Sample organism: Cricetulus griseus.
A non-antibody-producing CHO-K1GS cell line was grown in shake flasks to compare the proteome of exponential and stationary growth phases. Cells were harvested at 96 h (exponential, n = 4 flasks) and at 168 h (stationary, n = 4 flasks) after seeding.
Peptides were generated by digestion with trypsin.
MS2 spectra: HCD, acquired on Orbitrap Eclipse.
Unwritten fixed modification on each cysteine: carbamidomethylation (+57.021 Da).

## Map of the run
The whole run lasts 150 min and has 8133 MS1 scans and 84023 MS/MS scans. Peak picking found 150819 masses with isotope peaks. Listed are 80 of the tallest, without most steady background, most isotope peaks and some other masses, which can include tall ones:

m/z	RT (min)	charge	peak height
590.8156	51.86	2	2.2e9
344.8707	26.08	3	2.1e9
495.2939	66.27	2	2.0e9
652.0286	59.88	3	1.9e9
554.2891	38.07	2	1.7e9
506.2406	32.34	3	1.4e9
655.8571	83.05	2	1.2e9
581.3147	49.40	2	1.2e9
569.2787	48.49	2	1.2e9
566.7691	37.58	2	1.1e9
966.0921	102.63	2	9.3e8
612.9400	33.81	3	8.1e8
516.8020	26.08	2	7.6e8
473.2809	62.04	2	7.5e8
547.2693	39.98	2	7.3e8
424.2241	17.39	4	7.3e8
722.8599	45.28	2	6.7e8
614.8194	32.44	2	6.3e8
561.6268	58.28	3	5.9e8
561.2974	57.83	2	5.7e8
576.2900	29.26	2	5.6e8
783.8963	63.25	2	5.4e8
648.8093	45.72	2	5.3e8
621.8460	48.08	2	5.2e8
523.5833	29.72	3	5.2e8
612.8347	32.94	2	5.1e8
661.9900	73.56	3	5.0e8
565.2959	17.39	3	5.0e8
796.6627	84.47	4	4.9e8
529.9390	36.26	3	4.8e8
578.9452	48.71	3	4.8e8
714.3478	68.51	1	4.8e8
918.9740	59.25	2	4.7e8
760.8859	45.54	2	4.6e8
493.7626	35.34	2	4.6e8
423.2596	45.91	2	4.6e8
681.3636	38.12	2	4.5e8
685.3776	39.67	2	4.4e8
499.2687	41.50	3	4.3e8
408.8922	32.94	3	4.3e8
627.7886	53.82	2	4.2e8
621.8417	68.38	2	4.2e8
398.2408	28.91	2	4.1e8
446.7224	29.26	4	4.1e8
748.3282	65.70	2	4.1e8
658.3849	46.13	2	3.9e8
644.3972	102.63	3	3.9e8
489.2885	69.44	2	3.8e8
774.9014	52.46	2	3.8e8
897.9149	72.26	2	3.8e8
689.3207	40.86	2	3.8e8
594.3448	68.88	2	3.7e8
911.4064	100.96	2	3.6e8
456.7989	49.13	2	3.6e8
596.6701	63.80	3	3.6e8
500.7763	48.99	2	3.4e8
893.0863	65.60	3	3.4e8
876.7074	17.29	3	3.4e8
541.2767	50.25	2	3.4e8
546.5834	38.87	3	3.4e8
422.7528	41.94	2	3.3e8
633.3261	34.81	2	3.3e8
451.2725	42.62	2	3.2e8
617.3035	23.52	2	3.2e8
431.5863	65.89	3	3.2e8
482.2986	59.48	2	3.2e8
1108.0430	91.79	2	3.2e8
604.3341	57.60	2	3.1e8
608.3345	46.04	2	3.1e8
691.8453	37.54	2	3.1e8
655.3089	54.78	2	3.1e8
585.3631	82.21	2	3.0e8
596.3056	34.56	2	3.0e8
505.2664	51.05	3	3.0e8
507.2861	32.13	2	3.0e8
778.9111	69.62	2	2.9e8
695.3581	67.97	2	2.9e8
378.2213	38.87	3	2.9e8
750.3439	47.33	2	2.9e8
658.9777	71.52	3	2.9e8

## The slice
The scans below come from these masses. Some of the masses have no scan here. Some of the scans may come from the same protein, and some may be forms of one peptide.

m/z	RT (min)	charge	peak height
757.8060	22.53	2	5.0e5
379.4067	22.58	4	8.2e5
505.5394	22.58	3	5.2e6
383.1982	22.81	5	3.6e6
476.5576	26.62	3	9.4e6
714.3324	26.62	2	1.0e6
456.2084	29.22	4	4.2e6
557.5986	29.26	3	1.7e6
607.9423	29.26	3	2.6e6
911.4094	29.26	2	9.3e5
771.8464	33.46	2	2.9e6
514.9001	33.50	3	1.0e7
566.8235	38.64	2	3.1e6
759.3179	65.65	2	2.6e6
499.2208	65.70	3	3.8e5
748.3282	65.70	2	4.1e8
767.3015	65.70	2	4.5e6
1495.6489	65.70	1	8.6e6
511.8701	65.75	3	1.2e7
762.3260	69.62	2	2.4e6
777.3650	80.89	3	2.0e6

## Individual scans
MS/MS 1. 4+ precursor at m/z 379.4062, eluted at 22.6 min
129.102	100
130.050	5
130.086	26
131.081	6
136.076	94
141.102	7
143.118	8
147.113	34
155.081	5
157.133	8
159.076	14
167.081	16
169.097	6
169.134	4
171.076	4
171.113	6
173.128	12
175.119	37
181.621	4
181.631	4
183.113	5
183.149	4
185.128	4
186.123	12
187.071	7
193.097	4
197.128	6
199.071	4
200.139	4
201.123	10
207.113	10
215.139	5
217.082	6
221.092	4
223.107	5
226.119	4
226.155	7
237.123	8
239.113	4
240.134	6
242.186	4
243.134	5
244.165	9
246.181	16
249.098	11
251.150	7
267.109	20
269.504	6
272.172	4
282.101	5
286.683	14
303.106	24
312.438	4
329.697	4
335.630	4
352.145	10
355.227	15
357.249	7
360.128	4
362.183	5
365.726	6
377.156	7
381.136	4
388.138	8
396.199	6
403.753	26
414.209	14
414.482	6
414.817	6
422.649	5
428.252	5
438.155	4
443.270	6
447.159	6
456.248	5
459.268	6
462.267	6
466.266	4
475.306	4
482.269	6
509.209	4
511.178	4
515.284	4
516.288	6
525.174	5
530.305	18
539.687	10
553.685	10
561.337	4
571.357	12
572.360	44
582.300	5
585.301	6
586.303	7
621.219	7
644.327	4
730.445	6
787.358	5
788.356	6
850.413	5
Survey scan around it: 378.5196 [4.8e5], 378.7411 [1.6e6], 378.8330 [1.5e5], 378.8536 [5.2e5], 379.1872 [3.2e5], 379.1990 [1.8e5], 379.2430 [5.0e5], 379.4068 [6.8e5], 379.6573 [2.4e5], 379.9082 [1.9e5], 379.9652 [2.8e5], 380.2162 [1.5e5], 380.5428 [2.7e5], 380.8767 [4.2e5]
Call: HEQNIDCGGGYVK plus a calcium ion in place of two protons (+37.947 Da), site not determined
Reliability: 90%
Source protein: Calreticulin (CALR, Q8K3H7)
Identified fragments:
y1: 147.113
y2: 246.181
y4: 466.266
y8 2+: 447.159
b2: 267.109
b4: 509.209
b6 2+: 388.138
b9 2+: 525.174
b10 2+: 553.685
y1-H2O: 129.102
y1-NH3: 130.086
y8-H2O 2+: 438.155
b2-H2O: 249.098
b3-H2O: 377.156
a2: 239.113
imm. Y: 136.076

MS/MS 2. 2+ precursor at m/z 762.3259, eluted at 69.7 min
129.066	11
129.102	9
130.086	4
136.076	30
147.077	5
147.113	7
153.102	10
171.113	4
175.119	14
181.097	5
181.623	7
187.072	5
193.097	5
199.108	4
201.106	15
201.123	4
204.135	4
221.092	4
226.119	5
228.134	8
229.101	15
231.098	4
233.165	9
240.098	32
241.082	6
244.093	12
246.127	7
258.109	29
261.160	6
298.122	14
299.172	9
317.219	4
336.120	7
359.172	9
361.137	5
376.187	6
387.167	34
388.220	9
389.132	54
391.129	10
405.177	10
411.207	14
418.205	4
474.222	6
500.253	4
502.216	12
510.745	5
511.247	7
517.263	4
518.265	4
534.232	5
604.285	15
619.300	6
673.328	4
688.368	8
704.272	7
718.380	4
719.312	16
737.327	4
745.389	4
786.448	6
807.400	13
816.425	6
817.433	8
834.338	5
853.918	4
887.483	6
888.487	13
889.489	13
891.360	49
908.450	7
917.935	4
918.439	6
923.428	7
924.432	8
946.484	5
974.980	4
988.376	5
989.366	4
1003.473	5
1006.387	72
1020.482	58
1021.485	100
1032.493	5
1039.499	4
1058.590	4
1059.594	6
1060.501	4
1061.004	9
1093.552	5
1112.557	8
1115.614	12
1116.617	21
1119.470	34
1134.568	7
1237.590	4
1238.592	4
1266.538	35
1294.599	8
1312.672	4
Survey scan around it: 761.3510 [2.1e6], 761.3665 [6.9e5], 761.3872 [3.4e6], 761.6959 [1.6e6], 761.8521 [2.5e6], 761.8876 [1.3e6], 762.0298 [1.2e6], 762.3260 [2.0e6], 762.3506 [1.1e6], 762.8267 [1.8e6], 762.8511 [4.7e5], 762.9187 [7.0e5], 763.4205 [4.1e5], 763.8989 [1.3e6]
Call: EQFLDGDDWT(+27.99)NR
Reliability: 90%
Source protein: Calreticulin (CALR, Q8K3H7)
Identified fragments:
y1: 175.119
y3: 418.205
y4: 604.285
y5: 719.312
y6: 834.338
y7: 891.360
y8: 1006.387
y9: 1119.470
y10: 1266.538
b2: 258.109
b3: 405.177
b4: 518.265
y8-H2O: 988.376
y8-NH3: 989.366
b2-H2O: 240.098
b2-NH3: 241.082
b3-H2O: 387.167
b4-H2O: 500.253
FLD internal: 376.187

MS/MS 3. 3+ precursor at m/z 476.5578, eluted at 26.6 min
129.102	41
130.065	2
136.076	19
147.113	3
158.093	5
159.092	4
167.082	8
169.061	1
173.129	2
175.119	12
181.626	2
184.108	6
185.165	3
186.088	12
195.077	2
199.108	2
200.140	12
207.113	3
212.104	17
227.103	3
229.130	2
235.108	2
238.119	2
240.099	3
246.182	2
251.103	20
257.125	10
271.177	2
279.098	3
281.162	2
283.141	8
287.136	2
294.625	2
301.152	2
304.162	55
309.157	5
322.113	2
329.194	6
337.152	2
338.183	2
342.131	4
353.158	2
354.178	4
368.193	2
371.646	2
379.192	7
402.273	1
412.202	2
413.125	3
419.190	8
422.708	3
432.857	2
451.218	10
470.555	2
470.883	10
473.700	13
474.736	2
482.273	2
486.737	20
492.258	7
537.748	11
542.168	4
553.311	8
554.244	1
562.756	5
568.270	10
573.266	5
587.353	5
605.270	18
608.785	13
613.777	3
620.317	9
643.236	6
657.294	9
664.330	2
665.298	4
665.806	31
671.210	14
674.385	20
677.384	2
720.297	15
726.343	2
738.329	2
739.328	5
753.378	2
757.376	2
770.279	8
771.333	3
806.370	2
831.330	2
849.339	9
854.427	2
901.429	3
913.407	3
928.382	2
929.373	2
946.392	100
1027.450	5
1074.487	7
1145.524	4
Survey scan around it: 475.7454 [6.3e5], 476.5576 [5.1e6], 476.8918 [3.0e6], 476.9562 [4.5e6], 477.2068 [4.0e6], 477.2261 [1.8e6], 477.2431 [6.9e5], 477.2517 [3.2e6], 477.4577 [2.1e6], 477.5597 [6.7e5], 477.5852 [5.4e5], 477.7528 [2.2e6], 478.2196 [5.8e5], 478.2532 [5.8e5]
Call: PNAAKPEDWDER
Reliability: 99%
Source protein: a variant or close relative of Calreticulin (CALR, Q8K3H7)
Identified fragments:
y1: 175.119
y2: 304.162
y3: 419.190
y4: 605.270
y5: 720.297
y6: 849.339
y7: 946.392
y7 2+: 473.700
y8: 1074.487
y8 2+: 537.748
y9: 1145.524
y9 2+: 573.266
y10 2+: 608.785
y11 2+: 665.806
b2: 212.104
b3: 283.141
b4: 354.178
b5: 482.273
b8 2+: 412.202
b10 2+: 562.756
y1-NH3: 158.093
y2-NH3: 287.136
y4-NH3 2+: 294.625
y6-H2O: 831.330
y7-H2O: 928.382
y7-NH3: 929.373
y11-NH3 2+: 657.294
b2-NH3: 195.077
b4-NH3: 337.152
b6-H2O 2+: 281.162
b8-NH3: 806.370
b10-NH3 2+: 554.244
a2: 184.108
precursor-H2O 3+: 470.555
precursor-NH3 3+: 470.883
NA internal: 186.088
PE-CO internal: 199.108
AK internal: 200.140
PE internal: 227.103
NAA internal: 257.125
AAK internal: 271.177
PED internal: 342.131
PEDWD internal: 643.236
imm. W: 159.092

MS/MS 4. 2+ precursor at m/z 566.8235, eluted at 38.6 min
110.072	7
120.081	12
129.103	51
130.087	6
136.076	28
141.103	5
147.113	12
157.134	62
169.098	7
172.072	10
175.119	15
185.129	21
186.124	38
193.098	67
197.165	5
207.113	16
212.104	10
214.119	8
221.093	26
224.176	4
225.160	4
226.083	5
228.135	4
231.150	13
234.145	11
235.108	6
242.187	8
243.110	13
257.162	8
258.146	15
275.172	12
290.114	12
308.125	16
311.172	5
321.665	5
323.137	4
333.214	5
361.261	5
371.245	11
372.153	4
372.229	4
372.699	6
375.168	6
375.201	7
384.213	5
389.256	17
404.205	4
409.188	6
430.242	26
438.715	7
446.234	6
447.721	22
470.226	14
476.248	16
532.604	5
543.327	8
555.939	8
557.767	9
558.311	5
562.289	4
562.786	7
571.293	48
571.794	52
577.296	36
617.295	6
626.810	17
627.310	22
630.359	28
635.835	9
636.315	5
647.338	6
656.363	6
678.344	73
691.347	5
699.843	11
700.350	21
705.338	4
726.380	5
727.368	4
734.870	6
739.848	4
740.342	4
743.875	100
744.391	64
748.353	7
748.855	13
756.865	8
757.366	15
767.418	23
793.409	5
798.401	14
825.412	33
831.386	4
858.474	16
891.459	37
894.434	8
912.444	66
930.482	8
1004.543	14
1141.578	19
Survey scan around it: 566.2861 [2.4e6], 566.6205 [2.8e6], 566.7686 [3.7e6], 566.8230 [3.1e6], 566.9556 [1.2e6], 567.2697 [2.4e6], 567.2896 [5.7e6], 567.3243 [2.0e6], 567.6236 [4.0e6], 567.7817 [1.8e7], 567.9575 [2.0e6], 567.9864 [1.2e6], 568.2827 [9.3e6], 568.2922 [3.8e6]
Call: KLFPGSLDQK
Reliability: 99%
Source protein: Calreticulin (CALR, Q8K3H7)
Identified fragments:
y1: 147.113
y2: 275.172
y6: 647.338
y7: 744.391
y7 2+: 372.699
y8: 891.459
y8 2+: 446.234
y9: 1004.543
b2: 242.187
b3: 389.256
b5: 543.327
b6: 630.359
b7 2+: 372.229
b8: 858.474
y1-H2O: 129.103
y1-NH3: 130.087
y2-H2O: 257.162
y2-NH3: 258.146
y7-H2O: 726.380
y7-NH3: 727.368
b2-H2O: 224.176
b2-NH3: 225.160
b3-H2O: 371.245
a3: 361.261
precursor-NH3 2+: 558.311
imm. F: 120.081

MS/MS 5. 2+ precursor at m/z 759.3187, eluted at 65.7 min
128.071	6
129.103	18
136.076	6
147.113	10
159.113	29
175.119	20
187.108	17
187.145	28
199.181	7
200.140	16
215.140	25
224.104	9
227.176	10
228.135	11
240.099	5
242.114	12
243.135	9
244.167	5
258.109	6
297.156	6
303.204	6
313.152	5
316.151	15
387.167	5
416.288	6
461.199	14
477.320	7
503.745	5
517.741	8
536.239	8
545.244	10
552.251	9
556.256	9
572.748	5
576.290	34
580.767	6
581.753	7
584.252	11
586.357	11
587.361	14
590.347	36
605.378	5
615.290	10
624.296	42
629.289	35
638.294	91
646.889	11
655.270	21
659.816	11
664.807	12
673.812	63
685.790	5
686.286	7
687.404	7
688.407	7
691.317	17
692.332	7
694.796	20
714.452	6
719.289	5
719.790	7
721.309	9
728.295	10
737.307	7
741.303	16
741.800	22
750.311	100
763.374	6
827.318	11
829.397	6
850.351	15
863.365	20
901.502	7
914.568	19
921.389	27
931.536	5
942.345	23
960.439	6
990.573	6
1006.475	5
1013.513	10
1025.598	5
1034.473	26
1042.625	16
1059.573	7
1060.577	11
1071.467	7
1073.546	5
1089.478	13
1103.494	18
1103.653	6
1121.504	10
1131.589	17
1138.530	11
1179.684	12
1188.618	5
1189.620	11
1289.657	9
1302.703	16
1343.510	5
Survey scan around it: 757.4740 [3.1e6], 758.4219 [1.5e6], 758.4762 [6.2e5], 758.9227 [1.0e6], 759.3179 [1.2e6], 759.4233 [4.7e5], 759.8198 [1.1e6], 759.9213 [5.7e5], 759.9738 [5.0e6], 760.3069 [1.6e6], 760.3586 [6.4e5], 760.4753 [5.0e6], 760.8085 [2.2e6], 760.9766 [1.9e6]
Call: EQFLDGDDWTNR and a sodium ion in place of a proton (+21.982 Da), position not fixed by the fragments
Reliability: 90%
Source protein: Calreticulin (CALR, Q8K3H7)
Identified fragments:
y1: 175.119
y4: 576.290
y5: 691.317
y7: 863.365
y11 2+: 694.796
b2: 258.109
b5: 655.270
b7: 827.318
b8: 942.345
b11: 1343.510
y11-H2O 2+: 685.790
y11-NH3 2+: 686.286
b2-H2O: 240.099
b3-H2O: 387.167
precursor-H2O 2+: 750.311

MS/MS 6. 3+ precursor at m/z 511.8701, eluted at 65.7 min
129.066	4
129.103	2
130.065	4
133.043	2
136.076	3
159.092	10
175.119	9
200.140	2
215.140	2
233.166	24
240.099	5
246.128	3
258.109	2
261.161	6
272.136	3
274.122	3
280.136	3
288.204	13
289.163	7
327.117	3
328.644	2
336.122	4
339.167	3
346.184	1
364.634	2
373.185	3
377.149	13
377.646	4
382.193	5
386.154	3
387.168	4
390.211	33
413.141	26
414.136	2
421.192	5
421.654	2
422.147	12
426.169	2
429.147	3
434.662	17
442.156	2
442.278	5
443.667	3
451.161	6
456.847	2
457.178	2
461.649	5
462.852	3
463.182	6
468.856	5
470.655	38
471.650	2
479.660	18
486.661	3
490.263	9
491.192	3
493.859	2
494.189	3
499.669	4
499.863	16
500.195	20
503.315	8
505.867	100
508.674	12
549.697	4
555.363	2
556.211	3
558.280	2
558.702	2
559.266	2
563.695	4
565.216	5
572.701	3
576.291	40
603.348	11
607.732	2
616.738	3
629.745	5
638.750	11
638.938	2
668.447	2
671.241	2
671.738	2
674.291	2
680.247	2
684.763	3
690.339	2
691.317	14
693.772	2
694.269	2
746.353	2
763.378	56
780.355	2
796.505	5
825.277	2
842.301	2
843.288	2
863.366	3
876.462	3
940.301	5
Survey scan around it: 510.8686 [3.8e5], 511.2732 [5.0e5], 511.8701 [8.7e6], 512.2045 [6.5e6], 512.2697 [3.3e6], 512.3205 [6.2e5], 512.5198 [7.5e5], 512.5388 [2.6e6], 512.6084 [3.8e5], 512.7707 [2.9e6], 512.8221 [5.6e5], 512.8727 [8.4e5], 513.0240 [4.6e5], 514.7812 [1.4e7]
Against scan 5, the neutral mass is about 15.97 Da heavier. The peaks in common include that scan's b2, y1, y4, y5 and y7. Moved by the same mass: scan 5's b5 to 671.241, b7 to 843.288.
Call: EQFLDGDDWTNR plus a calcium ion in place of two protons (+37.947 Da), site not determined
Reliability: 90%
Source protein: Calreticulin (CALR, Q8K3H7)
Identified fragments:
y1: 175.119
y2: 289.163
y3: 390.211
y4: 576.291
y5: 691.317
y7: 863.366
y8 2+: 508.674
y9 2+: 565.216
y9 3+: 377.149
y10 2+: 638.750
y10 3+: 426.169
y11 3+: 468.856
b2: 258.109
b5: 671.241
b7: 843.288
y2-NH3: 272.136
y3-NH3: 373.185
y4-H2O: 558.280
y4-NH3: 559.266
y4-NH3 2+: 280.136
y5-NH3: 674.291
y8-H2O 2+: 499.669
y9-H2O 2+: 556.211
y10-H2O 2+: 629.745
y11-H2O 2+: 693.772
y11-NH3 2+: 694.269
b2-H2O: 240.099
b3-H2O: 387.168
b7-H2O: 825.277
b8-H2O: 940.301
precursor-H2O 3+: 505.867
FLD(+37.95) internal: 414.136
imm. W: 159.092

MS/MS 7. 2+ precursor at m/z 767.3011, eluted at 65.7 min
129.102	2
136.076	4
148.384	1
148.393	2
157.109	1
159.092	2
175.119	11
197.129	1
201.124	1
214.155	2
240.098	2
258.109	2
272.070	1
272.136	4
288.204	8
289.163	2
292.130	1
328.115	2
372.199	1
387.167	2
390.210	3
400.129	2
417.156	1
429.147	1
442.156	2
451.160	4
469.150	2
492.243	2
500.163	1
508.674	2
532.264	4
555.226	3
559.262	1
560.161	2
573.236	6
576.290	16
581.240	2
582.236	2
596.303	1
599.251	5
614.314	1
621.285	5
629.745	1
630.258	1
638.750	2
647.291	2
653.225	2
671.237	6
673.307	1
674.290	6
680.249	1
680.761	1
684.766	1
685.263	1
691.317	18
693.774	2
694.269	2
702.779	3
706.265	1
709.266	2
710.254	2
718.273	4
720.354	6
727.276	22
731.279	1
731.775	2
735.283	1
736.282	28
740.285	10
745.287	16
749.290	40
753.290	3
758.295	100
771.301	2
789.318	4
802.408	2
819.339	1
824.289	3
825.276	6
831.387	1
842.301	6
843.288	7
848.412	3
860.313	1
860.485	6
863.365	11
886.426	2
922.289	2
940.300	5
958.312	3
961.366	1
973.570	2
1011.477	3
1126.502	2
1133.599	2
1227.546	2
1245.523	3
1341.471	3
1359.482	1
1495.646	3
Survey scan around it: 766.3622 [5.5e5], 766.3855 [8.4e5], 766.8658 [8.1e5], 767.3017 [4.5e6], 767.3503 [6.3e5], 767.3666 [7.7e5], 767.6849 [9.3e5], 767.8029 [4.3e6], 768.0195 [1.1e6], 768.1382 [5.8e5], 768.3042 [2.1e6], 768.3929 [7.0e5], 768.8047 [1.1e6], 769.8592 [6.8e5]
Same neutral mass as scan 6, in a different charge state and at about the same time. Recurring here: that scan's y1, y2, y3, y4, y5, y7, y8 2+ and y10 2+.
Call: EQFLDGDDWTNR, carrying a calcium ion in place of two protons (+37.947 Da) at an undetermined site
Reliability: 90%
Source protein: Calreticulin (CALR, Q8K3H7)
Identified fragments:
y1: 175.119
y2: 289.163
y3: 390.210
y4: 576.290
y5: 691.317
y7: 863.365
y8 2+: 508.674
y10 2+: 638.750
y11 2+: 702.779
b2: 258.109
b5: 671.237
b7: 843.288
b8: 958.312
b11: 1359.482
y1-H2O: 157.109
y2-NH3: 272.136
y3-H2O: 372.199
y4-NH3: 559.262
y5-H2O: 673.307
y5-NH3: 674.290
y6-NH3: 789.318
y8-NH3 2+: 500.163
y10-H2O 2+: 629.745
y11-H2O 2+: 693.774
y11-NH3 2+: 694.269
b2-H2O: 240.098
b3-H2O: 387.167
b5-H2O: 653.225
b6-H2O: 710.254
b7-H2O: 825.276
b8-H2O: 940.300
b11-H2O: 1341.471
precursor-H2O 2+: 758.295
imm. W: 159.092

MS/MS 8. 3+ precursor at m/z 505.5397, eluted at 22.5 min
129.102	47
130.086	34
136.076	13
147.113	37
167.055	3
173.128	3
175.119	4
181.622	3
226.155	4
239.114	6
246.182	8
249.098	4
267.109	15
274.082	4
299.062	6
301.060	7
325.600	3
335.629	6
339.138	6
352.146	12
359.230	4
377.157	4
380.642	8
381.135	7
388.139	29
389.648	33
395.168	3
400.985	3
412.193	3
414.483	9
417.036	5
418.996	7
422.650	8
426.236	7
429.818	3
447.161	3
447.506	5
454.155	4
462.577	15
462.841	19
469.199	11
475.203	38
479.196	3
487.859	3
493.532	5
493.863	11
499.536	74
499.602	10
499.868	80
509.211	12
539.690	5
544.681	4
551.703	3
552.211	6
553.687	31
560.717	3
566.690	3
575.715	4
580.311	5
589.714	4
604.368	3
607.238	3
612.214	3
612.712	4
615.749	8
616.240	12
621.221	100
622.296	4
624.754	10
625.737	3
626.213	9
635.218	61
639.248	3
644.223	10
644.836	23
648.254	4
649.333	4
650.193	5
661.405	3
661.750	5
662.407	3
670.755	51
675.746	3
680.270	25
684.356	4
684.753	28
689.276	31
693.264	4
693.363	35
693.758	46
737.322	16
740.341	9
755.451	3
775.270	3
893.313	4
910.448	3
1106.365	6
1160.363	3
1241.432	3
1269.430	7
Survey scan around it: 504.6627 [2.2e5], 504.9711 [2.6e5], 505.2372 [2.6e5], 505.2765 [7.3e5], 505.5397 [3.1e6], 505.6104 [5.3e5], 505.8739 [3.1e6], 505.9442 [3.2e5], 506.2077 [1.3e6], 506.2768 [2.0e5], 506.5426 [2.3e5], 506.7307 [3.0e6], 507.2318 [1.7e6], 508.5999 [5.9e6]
The same neutral mass as scan 1, at another charge and at about the same time. The peaks in common include scan 1's b2, b4, b6 2+, b10 2+, y1, y2 and y8 2+.
Call: HEQNIDCGGGYVK plus a calcium ion in place of two protons (+37.947 Da), site not determined
Reliability: 90%
Source protein: Calreticulin (CALR, Q8K3H7)
Identified fragments:
y1: 147.113
y2: 246.182
y6: 580.311
y7: 740.341
y8: 893.313
y8 2+: 447.161
y11 2+: 624.754
y12 2+: 689.276
b2: 267.109
b3: 395.168
b4: 509.211
b5: 622.296
b6: 775.270
b6 2+: 388.139
b10: 1106.365
b10 2+: 553.687
b11: 1269.430
b11 2+: 635.218
b12 2+: 684.753
y1-H2O: 129.102
y1-NH3: 130.086
y10-NH3 2+: 552.211
y11-H2O 2+: 615.749
y11-NH3 2+: 616.240
y12-H2O 2+: 680.270
b2-H2O: 249.098
b3-H2O: 377.157
b10-H2O 2+: 544.681
b11-H2O 2+: 626.213
b12-H2O 2+: 675.746
a2: 239.114
a11: 1241.432
precursor-H2O 3+: 499.536
precursor-NH3 3+: 499.868
imm. Y: 136.076

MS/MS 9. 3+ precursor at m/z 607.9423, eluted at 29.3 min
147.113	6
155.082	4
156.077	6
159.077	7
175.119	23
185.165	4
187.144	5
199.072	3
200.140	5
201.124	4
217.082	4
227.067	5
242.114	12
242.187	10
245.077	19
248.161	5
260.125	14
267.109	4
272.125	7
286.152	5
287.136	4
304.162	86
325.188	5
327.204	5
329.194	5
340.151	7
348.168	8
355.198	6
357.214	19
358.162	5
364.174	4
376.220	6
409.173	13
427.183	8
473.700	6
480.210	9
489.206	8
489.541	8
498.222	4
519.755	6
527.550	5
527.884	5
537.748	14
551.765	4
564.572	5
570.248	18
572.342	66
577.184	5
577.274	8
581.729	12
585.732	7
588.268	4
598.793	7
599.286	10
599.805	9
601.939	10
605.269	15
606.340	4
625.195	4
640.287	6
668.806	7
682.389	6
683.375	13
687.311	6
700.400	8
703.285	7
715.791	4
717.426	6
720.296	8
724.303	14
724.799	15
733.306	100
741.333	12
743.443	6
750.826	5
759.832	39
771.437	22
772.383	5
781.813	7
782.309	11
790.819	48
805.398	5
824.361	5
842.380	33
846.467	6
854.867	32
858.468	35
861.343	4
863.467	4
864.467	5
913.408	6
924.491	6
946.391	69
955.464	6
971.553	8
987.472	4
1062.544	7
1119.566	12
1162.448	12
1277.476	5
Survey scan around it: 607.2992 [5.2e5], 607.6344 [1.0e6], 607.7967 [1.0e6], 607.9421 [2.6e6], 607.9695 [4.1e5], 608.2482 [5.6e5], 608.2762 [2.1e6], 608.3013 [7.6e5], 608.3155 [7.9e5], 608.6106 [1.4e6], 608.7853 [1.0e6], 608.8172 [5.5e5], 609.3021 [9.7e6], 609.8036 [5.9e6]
Call: no reliable match

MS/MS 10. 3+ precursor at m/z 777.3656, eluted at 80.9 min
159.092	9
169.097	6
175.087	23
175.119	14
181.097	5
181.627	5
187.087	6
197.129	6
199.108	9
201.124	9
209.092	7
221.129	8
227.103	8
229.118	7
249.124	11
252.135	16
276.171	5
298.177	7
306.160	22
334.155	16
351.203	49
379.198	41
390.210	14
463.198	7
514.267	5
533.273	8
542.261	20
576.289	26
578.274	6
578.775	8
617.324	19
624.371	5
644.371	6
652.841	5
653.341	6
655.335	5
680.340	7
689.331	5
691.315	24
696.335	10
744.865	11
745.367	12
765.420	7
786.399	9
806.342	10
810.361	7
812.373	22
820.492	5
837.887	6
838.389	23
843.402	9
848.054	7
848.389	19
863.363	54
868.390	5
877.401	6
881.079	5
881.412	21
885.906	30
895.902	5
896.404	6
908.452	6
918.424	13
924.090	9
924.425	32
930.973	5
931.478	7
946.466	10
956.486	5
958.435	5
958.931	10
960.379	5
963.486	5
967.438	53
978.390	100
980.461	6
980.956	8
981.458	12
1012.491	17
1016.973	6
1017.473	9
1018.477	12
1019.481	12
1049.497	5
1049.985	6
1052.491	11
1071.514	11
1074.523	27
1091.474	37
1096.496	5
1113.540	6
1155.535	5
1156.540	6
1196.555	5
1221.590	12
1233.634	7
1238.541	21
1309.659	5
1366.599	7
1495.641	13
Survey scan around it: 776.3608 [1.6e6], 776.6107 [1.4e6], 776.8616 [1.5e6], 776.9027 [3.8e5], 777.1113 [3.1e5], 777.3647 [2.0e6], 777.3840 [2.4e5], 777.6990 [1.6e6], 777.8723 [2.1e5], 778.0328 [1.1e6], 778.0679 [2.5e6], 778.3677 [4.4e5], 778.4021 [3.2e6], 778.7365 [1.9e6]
Compared with scan 6, the neutral mass is about 796.49 Da heavier. Shared peaks include scan 6's y1, y3, y4, y5 and y7.
Call: EPAVYFKEQFLDGDDWTNR
Reliability: 99%
Source protein: Calreticulin (CALR, Q8K3H7)
Identified fragments:
y1: 175.119
y3: 390.210
y4: 576.289
y5: 691.315
y6: 806.342
y7: 863.363
y8: 978.390
y9: 1091.474
y10: 1238.541
y11: 1366.599
y12: 1495.641
y13 2+: 812.373
y14 2+: 885.906
y15 2+: 967.438
y16 2+: 1016.973
y17 2+: 1052.491
b2: 227.103
y8-H2O: 960.379
y14-NH3 2+: 877.401
y15-H2O 2+: 958.435
y15-NH3 2+: 958.931
b2-H2O: 209.092
b4-H2O: 379.198
b5-H2O: 542.261
b6-H2O: 689.331
b8-H2O: 946.466
b9-H2O: 1074.523
b10-H2O: 1221.590
a2: 199.108
PA internal: 169.097
LD-CO internal: 201.124
LD internal: 229.118
FK internal: 276.171
FKEQ internal: 533.273
imm. W: 159.092
y16 2+ isotope: 1017.473

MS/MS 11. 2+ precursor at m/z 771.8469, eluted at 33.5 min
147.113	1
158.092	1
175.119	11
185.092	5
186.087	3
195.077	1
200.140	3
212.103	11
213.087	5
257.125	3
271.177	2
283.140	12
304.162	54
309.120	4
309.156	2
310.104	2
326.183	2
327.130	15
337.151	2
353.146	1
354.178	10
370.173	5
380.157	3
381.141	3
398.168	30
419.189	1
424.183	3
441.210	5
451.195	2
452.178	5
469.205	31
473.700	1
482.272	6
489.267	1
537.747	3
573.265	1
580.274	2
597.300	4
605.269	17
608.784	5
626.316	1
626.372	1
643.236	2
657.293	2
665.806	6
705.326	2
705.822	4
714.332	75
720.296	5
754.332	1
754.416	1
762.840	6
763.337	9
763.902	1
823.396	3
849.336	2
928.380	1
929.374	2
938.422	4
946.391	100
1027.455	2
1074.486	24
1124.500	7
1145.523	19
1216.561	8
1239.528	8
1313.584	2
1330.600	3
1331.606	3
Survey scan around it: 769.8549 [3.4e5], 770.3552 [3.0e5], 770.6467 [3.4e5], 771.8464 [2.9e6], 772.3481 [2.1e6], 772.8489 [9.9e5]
Against scan 3, this peptide measures about 115.03 Da heavier. The peaks in common include scan 3's y7, y7 2+, y8, y8 2+, y9, y9 2+, y10 2+ and y11 2+. Moved by the same mass: that scan's b2 to 327.130 (b3 here), b3 to 398.168 (b4 here), b4 to 469.205 (b5 here), b5 to 597.300 (b6 here).
Call: DPNAAKPEDWDER
Reliability: 99%
Source protein: a variant or close relative of Calreticulin (CALR, Q8K3H7)
Identified fragments:
y1: 175.119
y2: 304.162
y3: 419.189
y4: 605.269
y5: 720.296
y6: 849.336
y7: 946.391
y7 2+: 473.700
y8: 1074.486
y8 2+: 537.747
y9: 1145.523
y9 2+: 573.265
y10: 1216.561
y10 2+: 608.784
y11: 1330.600
y11 2+: 665.806
y12 2+: 714.332
b2: 213.087
b3: 327.130
b4: 398.168
b5: 469.205
b6: 597.300
b8: 823.396
b9: 938.422
b10: 1124.500
b11: 1239.528
y1-NH3: 158.092
y7-H2O: 928.380
y11-NH3: 1313.584
y11-NH3 2+: 657.293
y12-H2O 2+: 705.326
y12-NH3 2+: 705.822
b2-H2O: 195.077
b3-H2O: 309.120
b3-NH3: 310.104
b4-H2O: 380.157
b4-NH3: 381.141
b5-H2O: 451.195
b5-NH3: 452.178
b6-NH3: 580.274
a2: 185.092
a4: 370.173
a5: 441.210
precursor-H2O 2+: 762.840
precursor-NH3 2+: 763.337
NA internal: 186.087
AK internal: 200.140
PN internal: 212.103
NAA internal: 257.125
AAK internal: 271.177
PNA internal: 283.140
PNAA internal: 354.178
PNAAK internal: 482.272
PEDWD internal: 643.236
y11 isotope: 1331.606

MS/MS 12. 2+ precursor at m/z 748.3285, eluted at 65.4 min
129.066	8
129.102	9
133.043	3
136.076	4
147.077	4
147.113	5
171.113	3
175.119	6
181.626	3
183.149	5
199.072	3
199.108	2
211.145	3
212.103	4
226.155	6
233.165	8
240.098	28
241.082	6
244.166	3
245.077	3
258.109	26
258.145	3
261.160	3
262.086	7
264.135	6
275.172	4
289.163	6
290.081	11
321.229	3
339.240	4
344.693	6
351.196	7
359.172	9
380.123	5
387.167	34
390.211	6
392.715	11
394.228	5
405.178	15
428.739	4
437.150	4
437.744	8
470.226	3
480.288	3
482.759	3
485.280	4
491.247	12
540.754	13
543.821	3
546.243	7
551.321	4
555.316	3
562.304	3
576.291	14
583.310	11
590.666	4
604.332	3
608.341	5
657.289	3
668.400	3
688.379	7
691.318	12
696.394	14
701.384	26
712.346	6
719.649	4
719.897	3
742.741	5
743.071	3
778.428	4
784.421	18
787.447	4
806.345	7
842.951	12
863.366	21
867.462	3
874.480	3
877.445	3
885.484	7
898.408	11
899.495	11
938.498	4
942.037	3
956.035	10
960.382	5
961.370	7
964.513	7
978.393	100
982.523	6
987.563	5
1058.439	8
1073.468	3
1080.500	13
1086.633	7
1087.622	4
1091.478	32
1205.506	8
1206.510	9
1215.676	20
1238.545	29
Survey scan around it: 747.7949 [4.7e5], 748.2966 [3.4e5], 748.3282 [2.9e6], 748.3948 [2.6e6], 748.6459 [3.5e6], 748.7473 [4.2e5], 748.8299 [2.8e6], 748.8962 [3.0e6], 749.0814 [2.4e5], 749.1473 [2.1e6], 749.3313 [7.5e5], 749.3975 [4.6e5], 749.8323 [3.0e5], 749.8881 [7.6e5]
Relative to scan 5, the neutral mass is about 21.98 Da lighter. The peaks in common include scan 5's b2, y1, y4, y5 and y7.
Call: EQFLDGDDWTNR
Reliability: 99%
Source protein: Calreticulin (CALR, Q8K3H7)
Identified fragments:
y1: 175.119
y2: 289.163
y3: 390.211
y4: 576.291
y5: 691.318
y6: 806.345
y7: 863.366
y8: 978.393
y9: 1091.478
y9 2+: 546.243
y10: 1238.545
b2: 258.109
b3: 405.178
y8-H2O: 960.382
y8-NH3: 961.370
y9-H2O: 1073.468
b2-H2O: 240.098
b2-NH3: 241.082
b3-H2O: 387.167
FL-CO internal: 233.165
FL internal: 261.160

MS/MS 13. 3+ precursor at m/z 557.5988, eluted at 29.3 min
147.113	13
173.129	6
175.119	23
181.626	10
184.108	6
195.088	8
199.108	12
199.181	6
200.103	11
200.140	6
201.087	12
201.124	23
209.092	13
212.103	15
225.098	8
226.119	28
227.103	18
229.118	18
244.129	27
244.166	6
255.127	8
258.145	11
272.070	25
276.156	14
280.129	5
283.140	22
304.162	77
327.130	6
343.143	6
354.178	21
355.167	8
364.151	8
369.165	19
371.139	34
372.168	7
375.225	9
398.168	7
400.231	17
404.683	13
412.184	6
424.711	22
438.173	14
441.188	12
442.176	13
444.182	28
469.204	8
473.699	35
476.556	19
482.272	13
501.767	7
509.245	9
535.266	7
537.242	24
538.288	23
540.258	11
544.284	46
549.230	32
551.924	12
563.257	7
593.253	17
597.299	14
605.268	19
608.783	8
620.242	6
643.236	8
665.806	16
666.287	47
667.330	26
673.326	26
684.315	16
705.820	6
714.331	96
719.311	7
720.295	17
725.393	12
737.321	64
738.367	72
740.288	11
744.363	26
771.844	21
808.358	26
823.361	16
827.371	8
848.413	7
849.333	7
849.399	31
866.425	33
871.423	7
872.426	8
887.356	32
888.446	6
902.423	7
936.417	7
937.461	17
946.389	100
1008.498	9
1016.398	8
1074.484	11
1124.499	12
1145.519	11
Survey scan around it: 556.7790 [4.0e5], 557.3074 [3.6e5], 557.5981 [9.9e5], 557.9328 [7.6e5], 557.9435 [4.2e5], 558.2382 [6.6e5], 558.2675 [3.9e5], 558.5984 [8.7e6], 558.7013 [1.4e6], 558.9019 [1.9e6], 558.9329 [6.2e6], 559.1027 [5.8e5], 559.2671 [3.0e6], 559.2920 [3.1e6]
Against scan 11, this peptide measures about 128.10 Da heavier. Recurring here: that scan's y6, y7, y7 2+, y8, y9, y10 2+, y11 2+ and y12 2+. Shifted by that mass: that scan's b5 to 597.299 (b6 here), b6 to 725.393 (b7 here).
Call: KDPNAAKPEDWDER
Reliability: 99%
Source protein: a variant or close relative of Calreticulin (CALR, Q8K3H7)
Identified fragments:
y1: 175.119
y2: 304.162
y4: 605.268
y5: 720.295
y6: 849.333
y7: 946.389
y7 2+: 473.699
y8: 1074.484
y9: 1145.519
y10 2+: 608.783
y11 2+: 665.806
y12 2+: 714.331
y12 3+: 476.556
y13 2+: 771.844
b2: 244.129
b6: 597.299
b7: 725.393
b12 2+: 684.315
y12-NH3 2+: 705.820
b2-H2O: 226.119
b2-NH3: 227.103
precursor-NH3 3+: 551.924
PNA internal: 283.140
DPN internal: 327.130
PNAA internal: 354.178
DPNA internal: 398.168
PNAAK internal: 482.272
PEDWD internal: 643.236

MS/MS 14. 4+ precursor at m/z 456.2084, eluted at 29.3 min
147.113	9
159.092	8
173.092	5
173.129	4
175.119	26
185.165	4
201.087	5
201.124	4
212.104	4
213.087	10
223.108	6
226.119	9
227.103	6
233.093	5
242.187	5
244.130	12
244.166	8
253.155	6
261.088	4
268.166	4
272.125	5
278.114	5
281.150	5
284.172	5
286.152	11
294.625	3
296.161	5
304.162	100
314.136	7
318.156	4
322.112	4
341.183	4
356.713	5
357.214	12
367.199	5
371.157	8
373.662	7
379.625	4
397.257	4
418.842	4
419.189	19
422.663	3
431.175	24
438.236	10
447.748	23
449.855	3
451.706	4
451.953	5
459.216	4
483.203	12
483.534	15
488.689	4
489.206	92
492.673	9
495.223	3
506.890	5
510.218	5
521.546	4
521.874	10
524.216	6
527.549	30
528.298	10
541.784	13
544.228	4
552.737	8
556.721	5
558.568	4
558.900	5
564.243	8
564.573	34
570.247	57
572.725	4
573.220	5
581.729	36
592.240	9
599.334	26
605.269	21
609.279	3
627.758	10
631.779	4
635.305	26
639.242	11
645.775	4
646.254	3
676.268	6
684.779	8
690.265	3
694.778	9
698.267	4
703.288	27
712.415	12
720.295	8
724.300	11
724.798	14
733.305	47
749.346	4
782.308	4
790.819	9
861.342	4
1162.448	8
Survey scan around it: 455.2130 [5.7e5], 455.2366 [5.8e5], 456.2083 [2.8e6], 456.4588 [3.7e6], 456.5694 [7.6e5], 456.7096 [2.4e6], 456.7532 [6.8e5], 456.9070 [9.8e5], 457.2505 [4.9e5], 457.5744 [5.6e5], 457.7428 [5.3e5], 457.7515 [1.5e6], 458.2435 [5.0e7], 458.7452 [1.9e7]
Compared with scan 13, the neutral mass is about 151.03 Da heavier. Shared peaks include that scan's y1, y2, y4 and y5.
Call: IKDPNAAKPEDWDER and a calcium ion in place of two protons (+37.947 Da), position not fixed by the fragments
Reliability: 90%
Source protein: a variant or close relative of Calreticulin (CALR, Q8K3H7)
Identified fragments:
y1: 175.119
y2: 304.162
y3: 419.189
y4: 605.269
y5: 720.295
y7 2+: 492.673
y8 2+: 556.721
y9 2+: 592.240
y10 2+: 627.758
y10 3+: 418.842
y11 2+: 684.779
y12 2+: 733.305
y12 3+: 489.206
y13 2+: 790.819
y13 3+: 527.549
y14 3+: 570.247
b2: 242.187
b3: 357.214
b11 2+: 609.279
b13 3+: 506.890
y2-H2O: 286.152
y4-NH3 2+: 294.625
y11-NH3 2+: 676.268
y12-H2O 2+: 724.300
y12-NH3 2+: 724.798
y13-NH3 2+: 782.308
precursor-H2O 4+: 451.706
precursor-NH3 4+: 451.953
PN internal: 212.104
DP internal: 213.087
KD internal: 244.130
KDP internal: 341.183
imm. W: 159.092

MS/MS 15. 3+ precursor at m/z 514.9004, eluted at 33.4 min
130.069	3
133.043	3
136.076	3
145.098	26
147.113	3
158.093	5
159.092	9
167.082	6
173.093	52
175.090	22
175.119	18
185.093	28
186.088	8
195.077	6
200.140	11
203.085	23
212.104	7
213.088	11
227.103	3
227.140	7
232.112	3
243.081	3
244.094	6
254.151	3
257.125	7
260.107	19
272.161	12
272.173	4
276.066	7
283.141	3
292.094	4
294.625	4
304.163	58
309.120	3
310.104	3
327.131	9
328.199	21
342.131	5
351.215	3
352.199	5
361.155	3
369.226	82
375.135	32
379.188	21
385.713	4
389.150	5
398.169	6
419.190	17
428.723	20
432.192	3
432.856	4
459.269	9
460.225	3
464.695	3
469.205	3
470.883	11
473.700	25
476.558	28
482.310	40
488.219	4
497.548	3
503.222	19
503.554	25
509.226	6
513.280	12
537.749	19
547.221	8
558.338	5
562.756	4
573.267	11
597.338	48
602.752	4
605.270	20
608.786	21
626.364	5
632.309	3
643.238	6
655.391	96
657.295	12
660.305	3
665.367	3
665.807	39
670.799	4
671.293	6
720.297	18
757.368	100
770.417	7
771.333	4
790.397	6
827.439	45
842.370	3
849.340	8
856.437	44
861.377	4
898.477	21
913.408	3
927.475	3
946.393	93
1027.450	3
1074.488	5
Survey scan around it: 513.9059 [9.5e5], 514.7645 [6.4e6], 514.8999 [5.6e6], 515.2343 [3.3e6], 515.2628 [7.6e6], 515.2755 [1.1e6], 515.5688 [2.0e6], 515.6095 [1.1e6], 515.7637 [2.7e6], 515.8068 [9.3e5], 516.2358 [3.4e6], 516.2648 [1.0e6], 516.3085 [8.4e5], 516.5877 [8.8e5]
The same neutral mass as scan 11, in a different charge state and at about the same time. Recurring here: scan 11's y6, y7, y7 2+, y8, y8 2+, y9 2+, y10 2+ and y11 2+.
Call: DPNAAKPEDWDER
Reliability: 99%
Source protein: a variant or close relative of Calreticulin (CALR, Q8K3H7)
Identified fragments:
y1: 175.119
y2: 304.163
y3: 419.190
y4: 605.270
y5: 720.297
y6: 849.340
y7: 946.393
y7 2+: 473.700
y8: 1074.488
y8 2+: 537.749
y9 2+: 573.267
y10 2+: 608.786
y11 2+: 665.807
y12 3+: 476.558
b2: 213.088
b3: 327.131
b4: 398.169
b5: 469.205
b10 2+: 562.756
y1-NH3: 158.093
y4-NH3 2+: 294.625
y7-H2O 2+: 464.695
y11-NH3 2+: 657.295
b2-H2O: 195.077
b3-H2O: 309.120
b3-NH3: 310.104
a2: 185.093
precursor-NH3 3+: 509.226
NAA internal: 257.125
PNA internal: 283.141
PED internal: 342.131
PEDWD internal: 643.238
imm. W: 159.092

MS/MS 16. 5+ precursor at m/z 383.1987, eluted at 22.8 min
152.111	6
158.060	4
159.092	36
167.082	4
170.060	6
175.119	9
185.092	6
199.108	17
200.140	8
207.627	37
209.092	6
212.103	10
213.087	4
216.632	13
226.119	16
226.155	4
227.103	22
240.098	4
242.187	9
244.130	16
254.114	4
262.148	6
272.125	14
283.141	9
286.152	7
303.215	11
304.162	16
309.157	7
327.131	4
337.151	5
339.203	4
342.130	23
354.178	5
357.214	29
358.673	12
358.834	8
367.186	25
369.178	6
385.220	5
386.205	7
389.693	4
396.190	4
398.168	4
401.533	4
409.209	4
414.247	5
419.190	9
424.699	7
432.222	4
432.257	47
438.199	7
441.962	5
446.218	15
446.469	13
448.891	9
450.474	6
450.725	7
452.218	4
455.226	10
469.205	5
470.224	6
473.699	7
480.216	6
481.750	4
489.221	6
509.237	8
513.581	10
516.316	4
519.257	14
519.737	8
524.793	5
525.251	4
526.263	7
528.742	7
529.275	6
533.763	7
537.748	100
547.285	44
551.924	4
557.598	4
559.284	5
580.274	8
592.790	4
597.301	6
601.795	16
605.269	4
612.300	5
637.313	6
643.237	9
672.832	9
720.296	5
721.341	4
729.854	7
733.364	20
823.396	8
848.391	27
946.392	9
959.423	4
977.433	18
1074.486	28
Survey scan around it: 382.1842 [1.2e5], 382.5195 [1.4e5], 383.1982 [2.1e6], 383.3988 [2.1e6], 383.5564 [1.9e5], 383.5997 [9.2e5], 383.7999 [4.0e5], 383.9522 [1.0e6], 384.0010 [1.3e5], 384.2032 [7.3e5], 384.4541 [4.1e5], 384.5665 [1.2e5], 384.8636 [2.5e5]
Call: unidentified

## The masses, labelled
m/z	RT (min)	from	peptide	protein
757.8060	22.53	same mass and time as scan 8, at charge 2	HEQNIDCGGGYVK with a calcium ion in place of two protons (+37.947 Da) (unlocalised)	CALR
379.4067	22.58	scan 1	HEQNIDCGGGYVK + a calcium ion in place of two protons (+37.947 Da) (site open)	CALR
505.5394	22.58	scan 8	HEQNIDCGGGYVK with a calcium ion in place of two protons (+37.947 Da); the site is not settled	CALR
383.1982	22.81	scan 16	unlabelled	-
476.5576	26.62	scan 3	PNAAKPEDWDER	a variant or close relative of CALR
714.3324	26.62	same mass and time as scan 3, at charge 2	PNAAKPEDWDER	a variant or close relative of CALR
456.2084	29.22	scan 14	IKDPNAAKPEDWDER and a calcium ion in place of two protons (+37.947 Da), position not fixed by the fragments	a variant or close relative of CALR
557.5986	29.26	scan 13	KDPNAAKPEDWDER	a variant or close relative of CALR
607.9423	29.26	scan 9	unlabelled	-
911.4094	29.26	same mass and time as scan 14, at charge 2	IKDPNAAKPEDWDER with a calcium ion in place of two protons (+37.947 Da) (unlocalised)	a variant or close relative of CALR
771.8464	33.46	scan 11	DPNAAKPEDWDER	a variant or close relative of CALR
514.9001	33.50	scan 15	DPNAAKPEDWDER	a variant or close relative of CALR
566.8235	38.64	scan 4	KLFPGSLDQK	CALR
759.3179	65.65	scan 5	EQFLDGDDWTNR + a sodium ion in place of a proton (+21.982 Da) (site open)	CALR
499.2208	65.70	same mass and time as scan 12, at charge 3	EQFLDGDDWTNR	CALR
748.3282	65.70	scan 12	EQFLDGDDWTNR	CALR
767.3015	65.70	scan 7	EQFLDGDDWTNR + a calcium ion in place of two protons (+37.947 Da) (site open)	CALR
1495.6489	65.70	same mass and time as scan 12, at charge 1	EQFLDGDDWTNR	CALR
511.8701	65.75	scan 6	EQFLDGDDWTNR and a calcium ion in place of two protons (+37.947 Da), position not fixed by the fragments	CALR
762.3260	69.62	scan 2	EQFLDGDDWT(+27.99)NR	CALR
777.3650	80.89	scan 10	EPAVYFKEQFLDGDDWTNR	CALR

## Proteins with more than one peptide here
- Scans 1, 2, 3, 4, 5, 6, 7, 8, 10, 11, 12, 13, 14 and 15: 8 peptides of Calreticulin (CALR, Q8K3H7) or of its close relatives.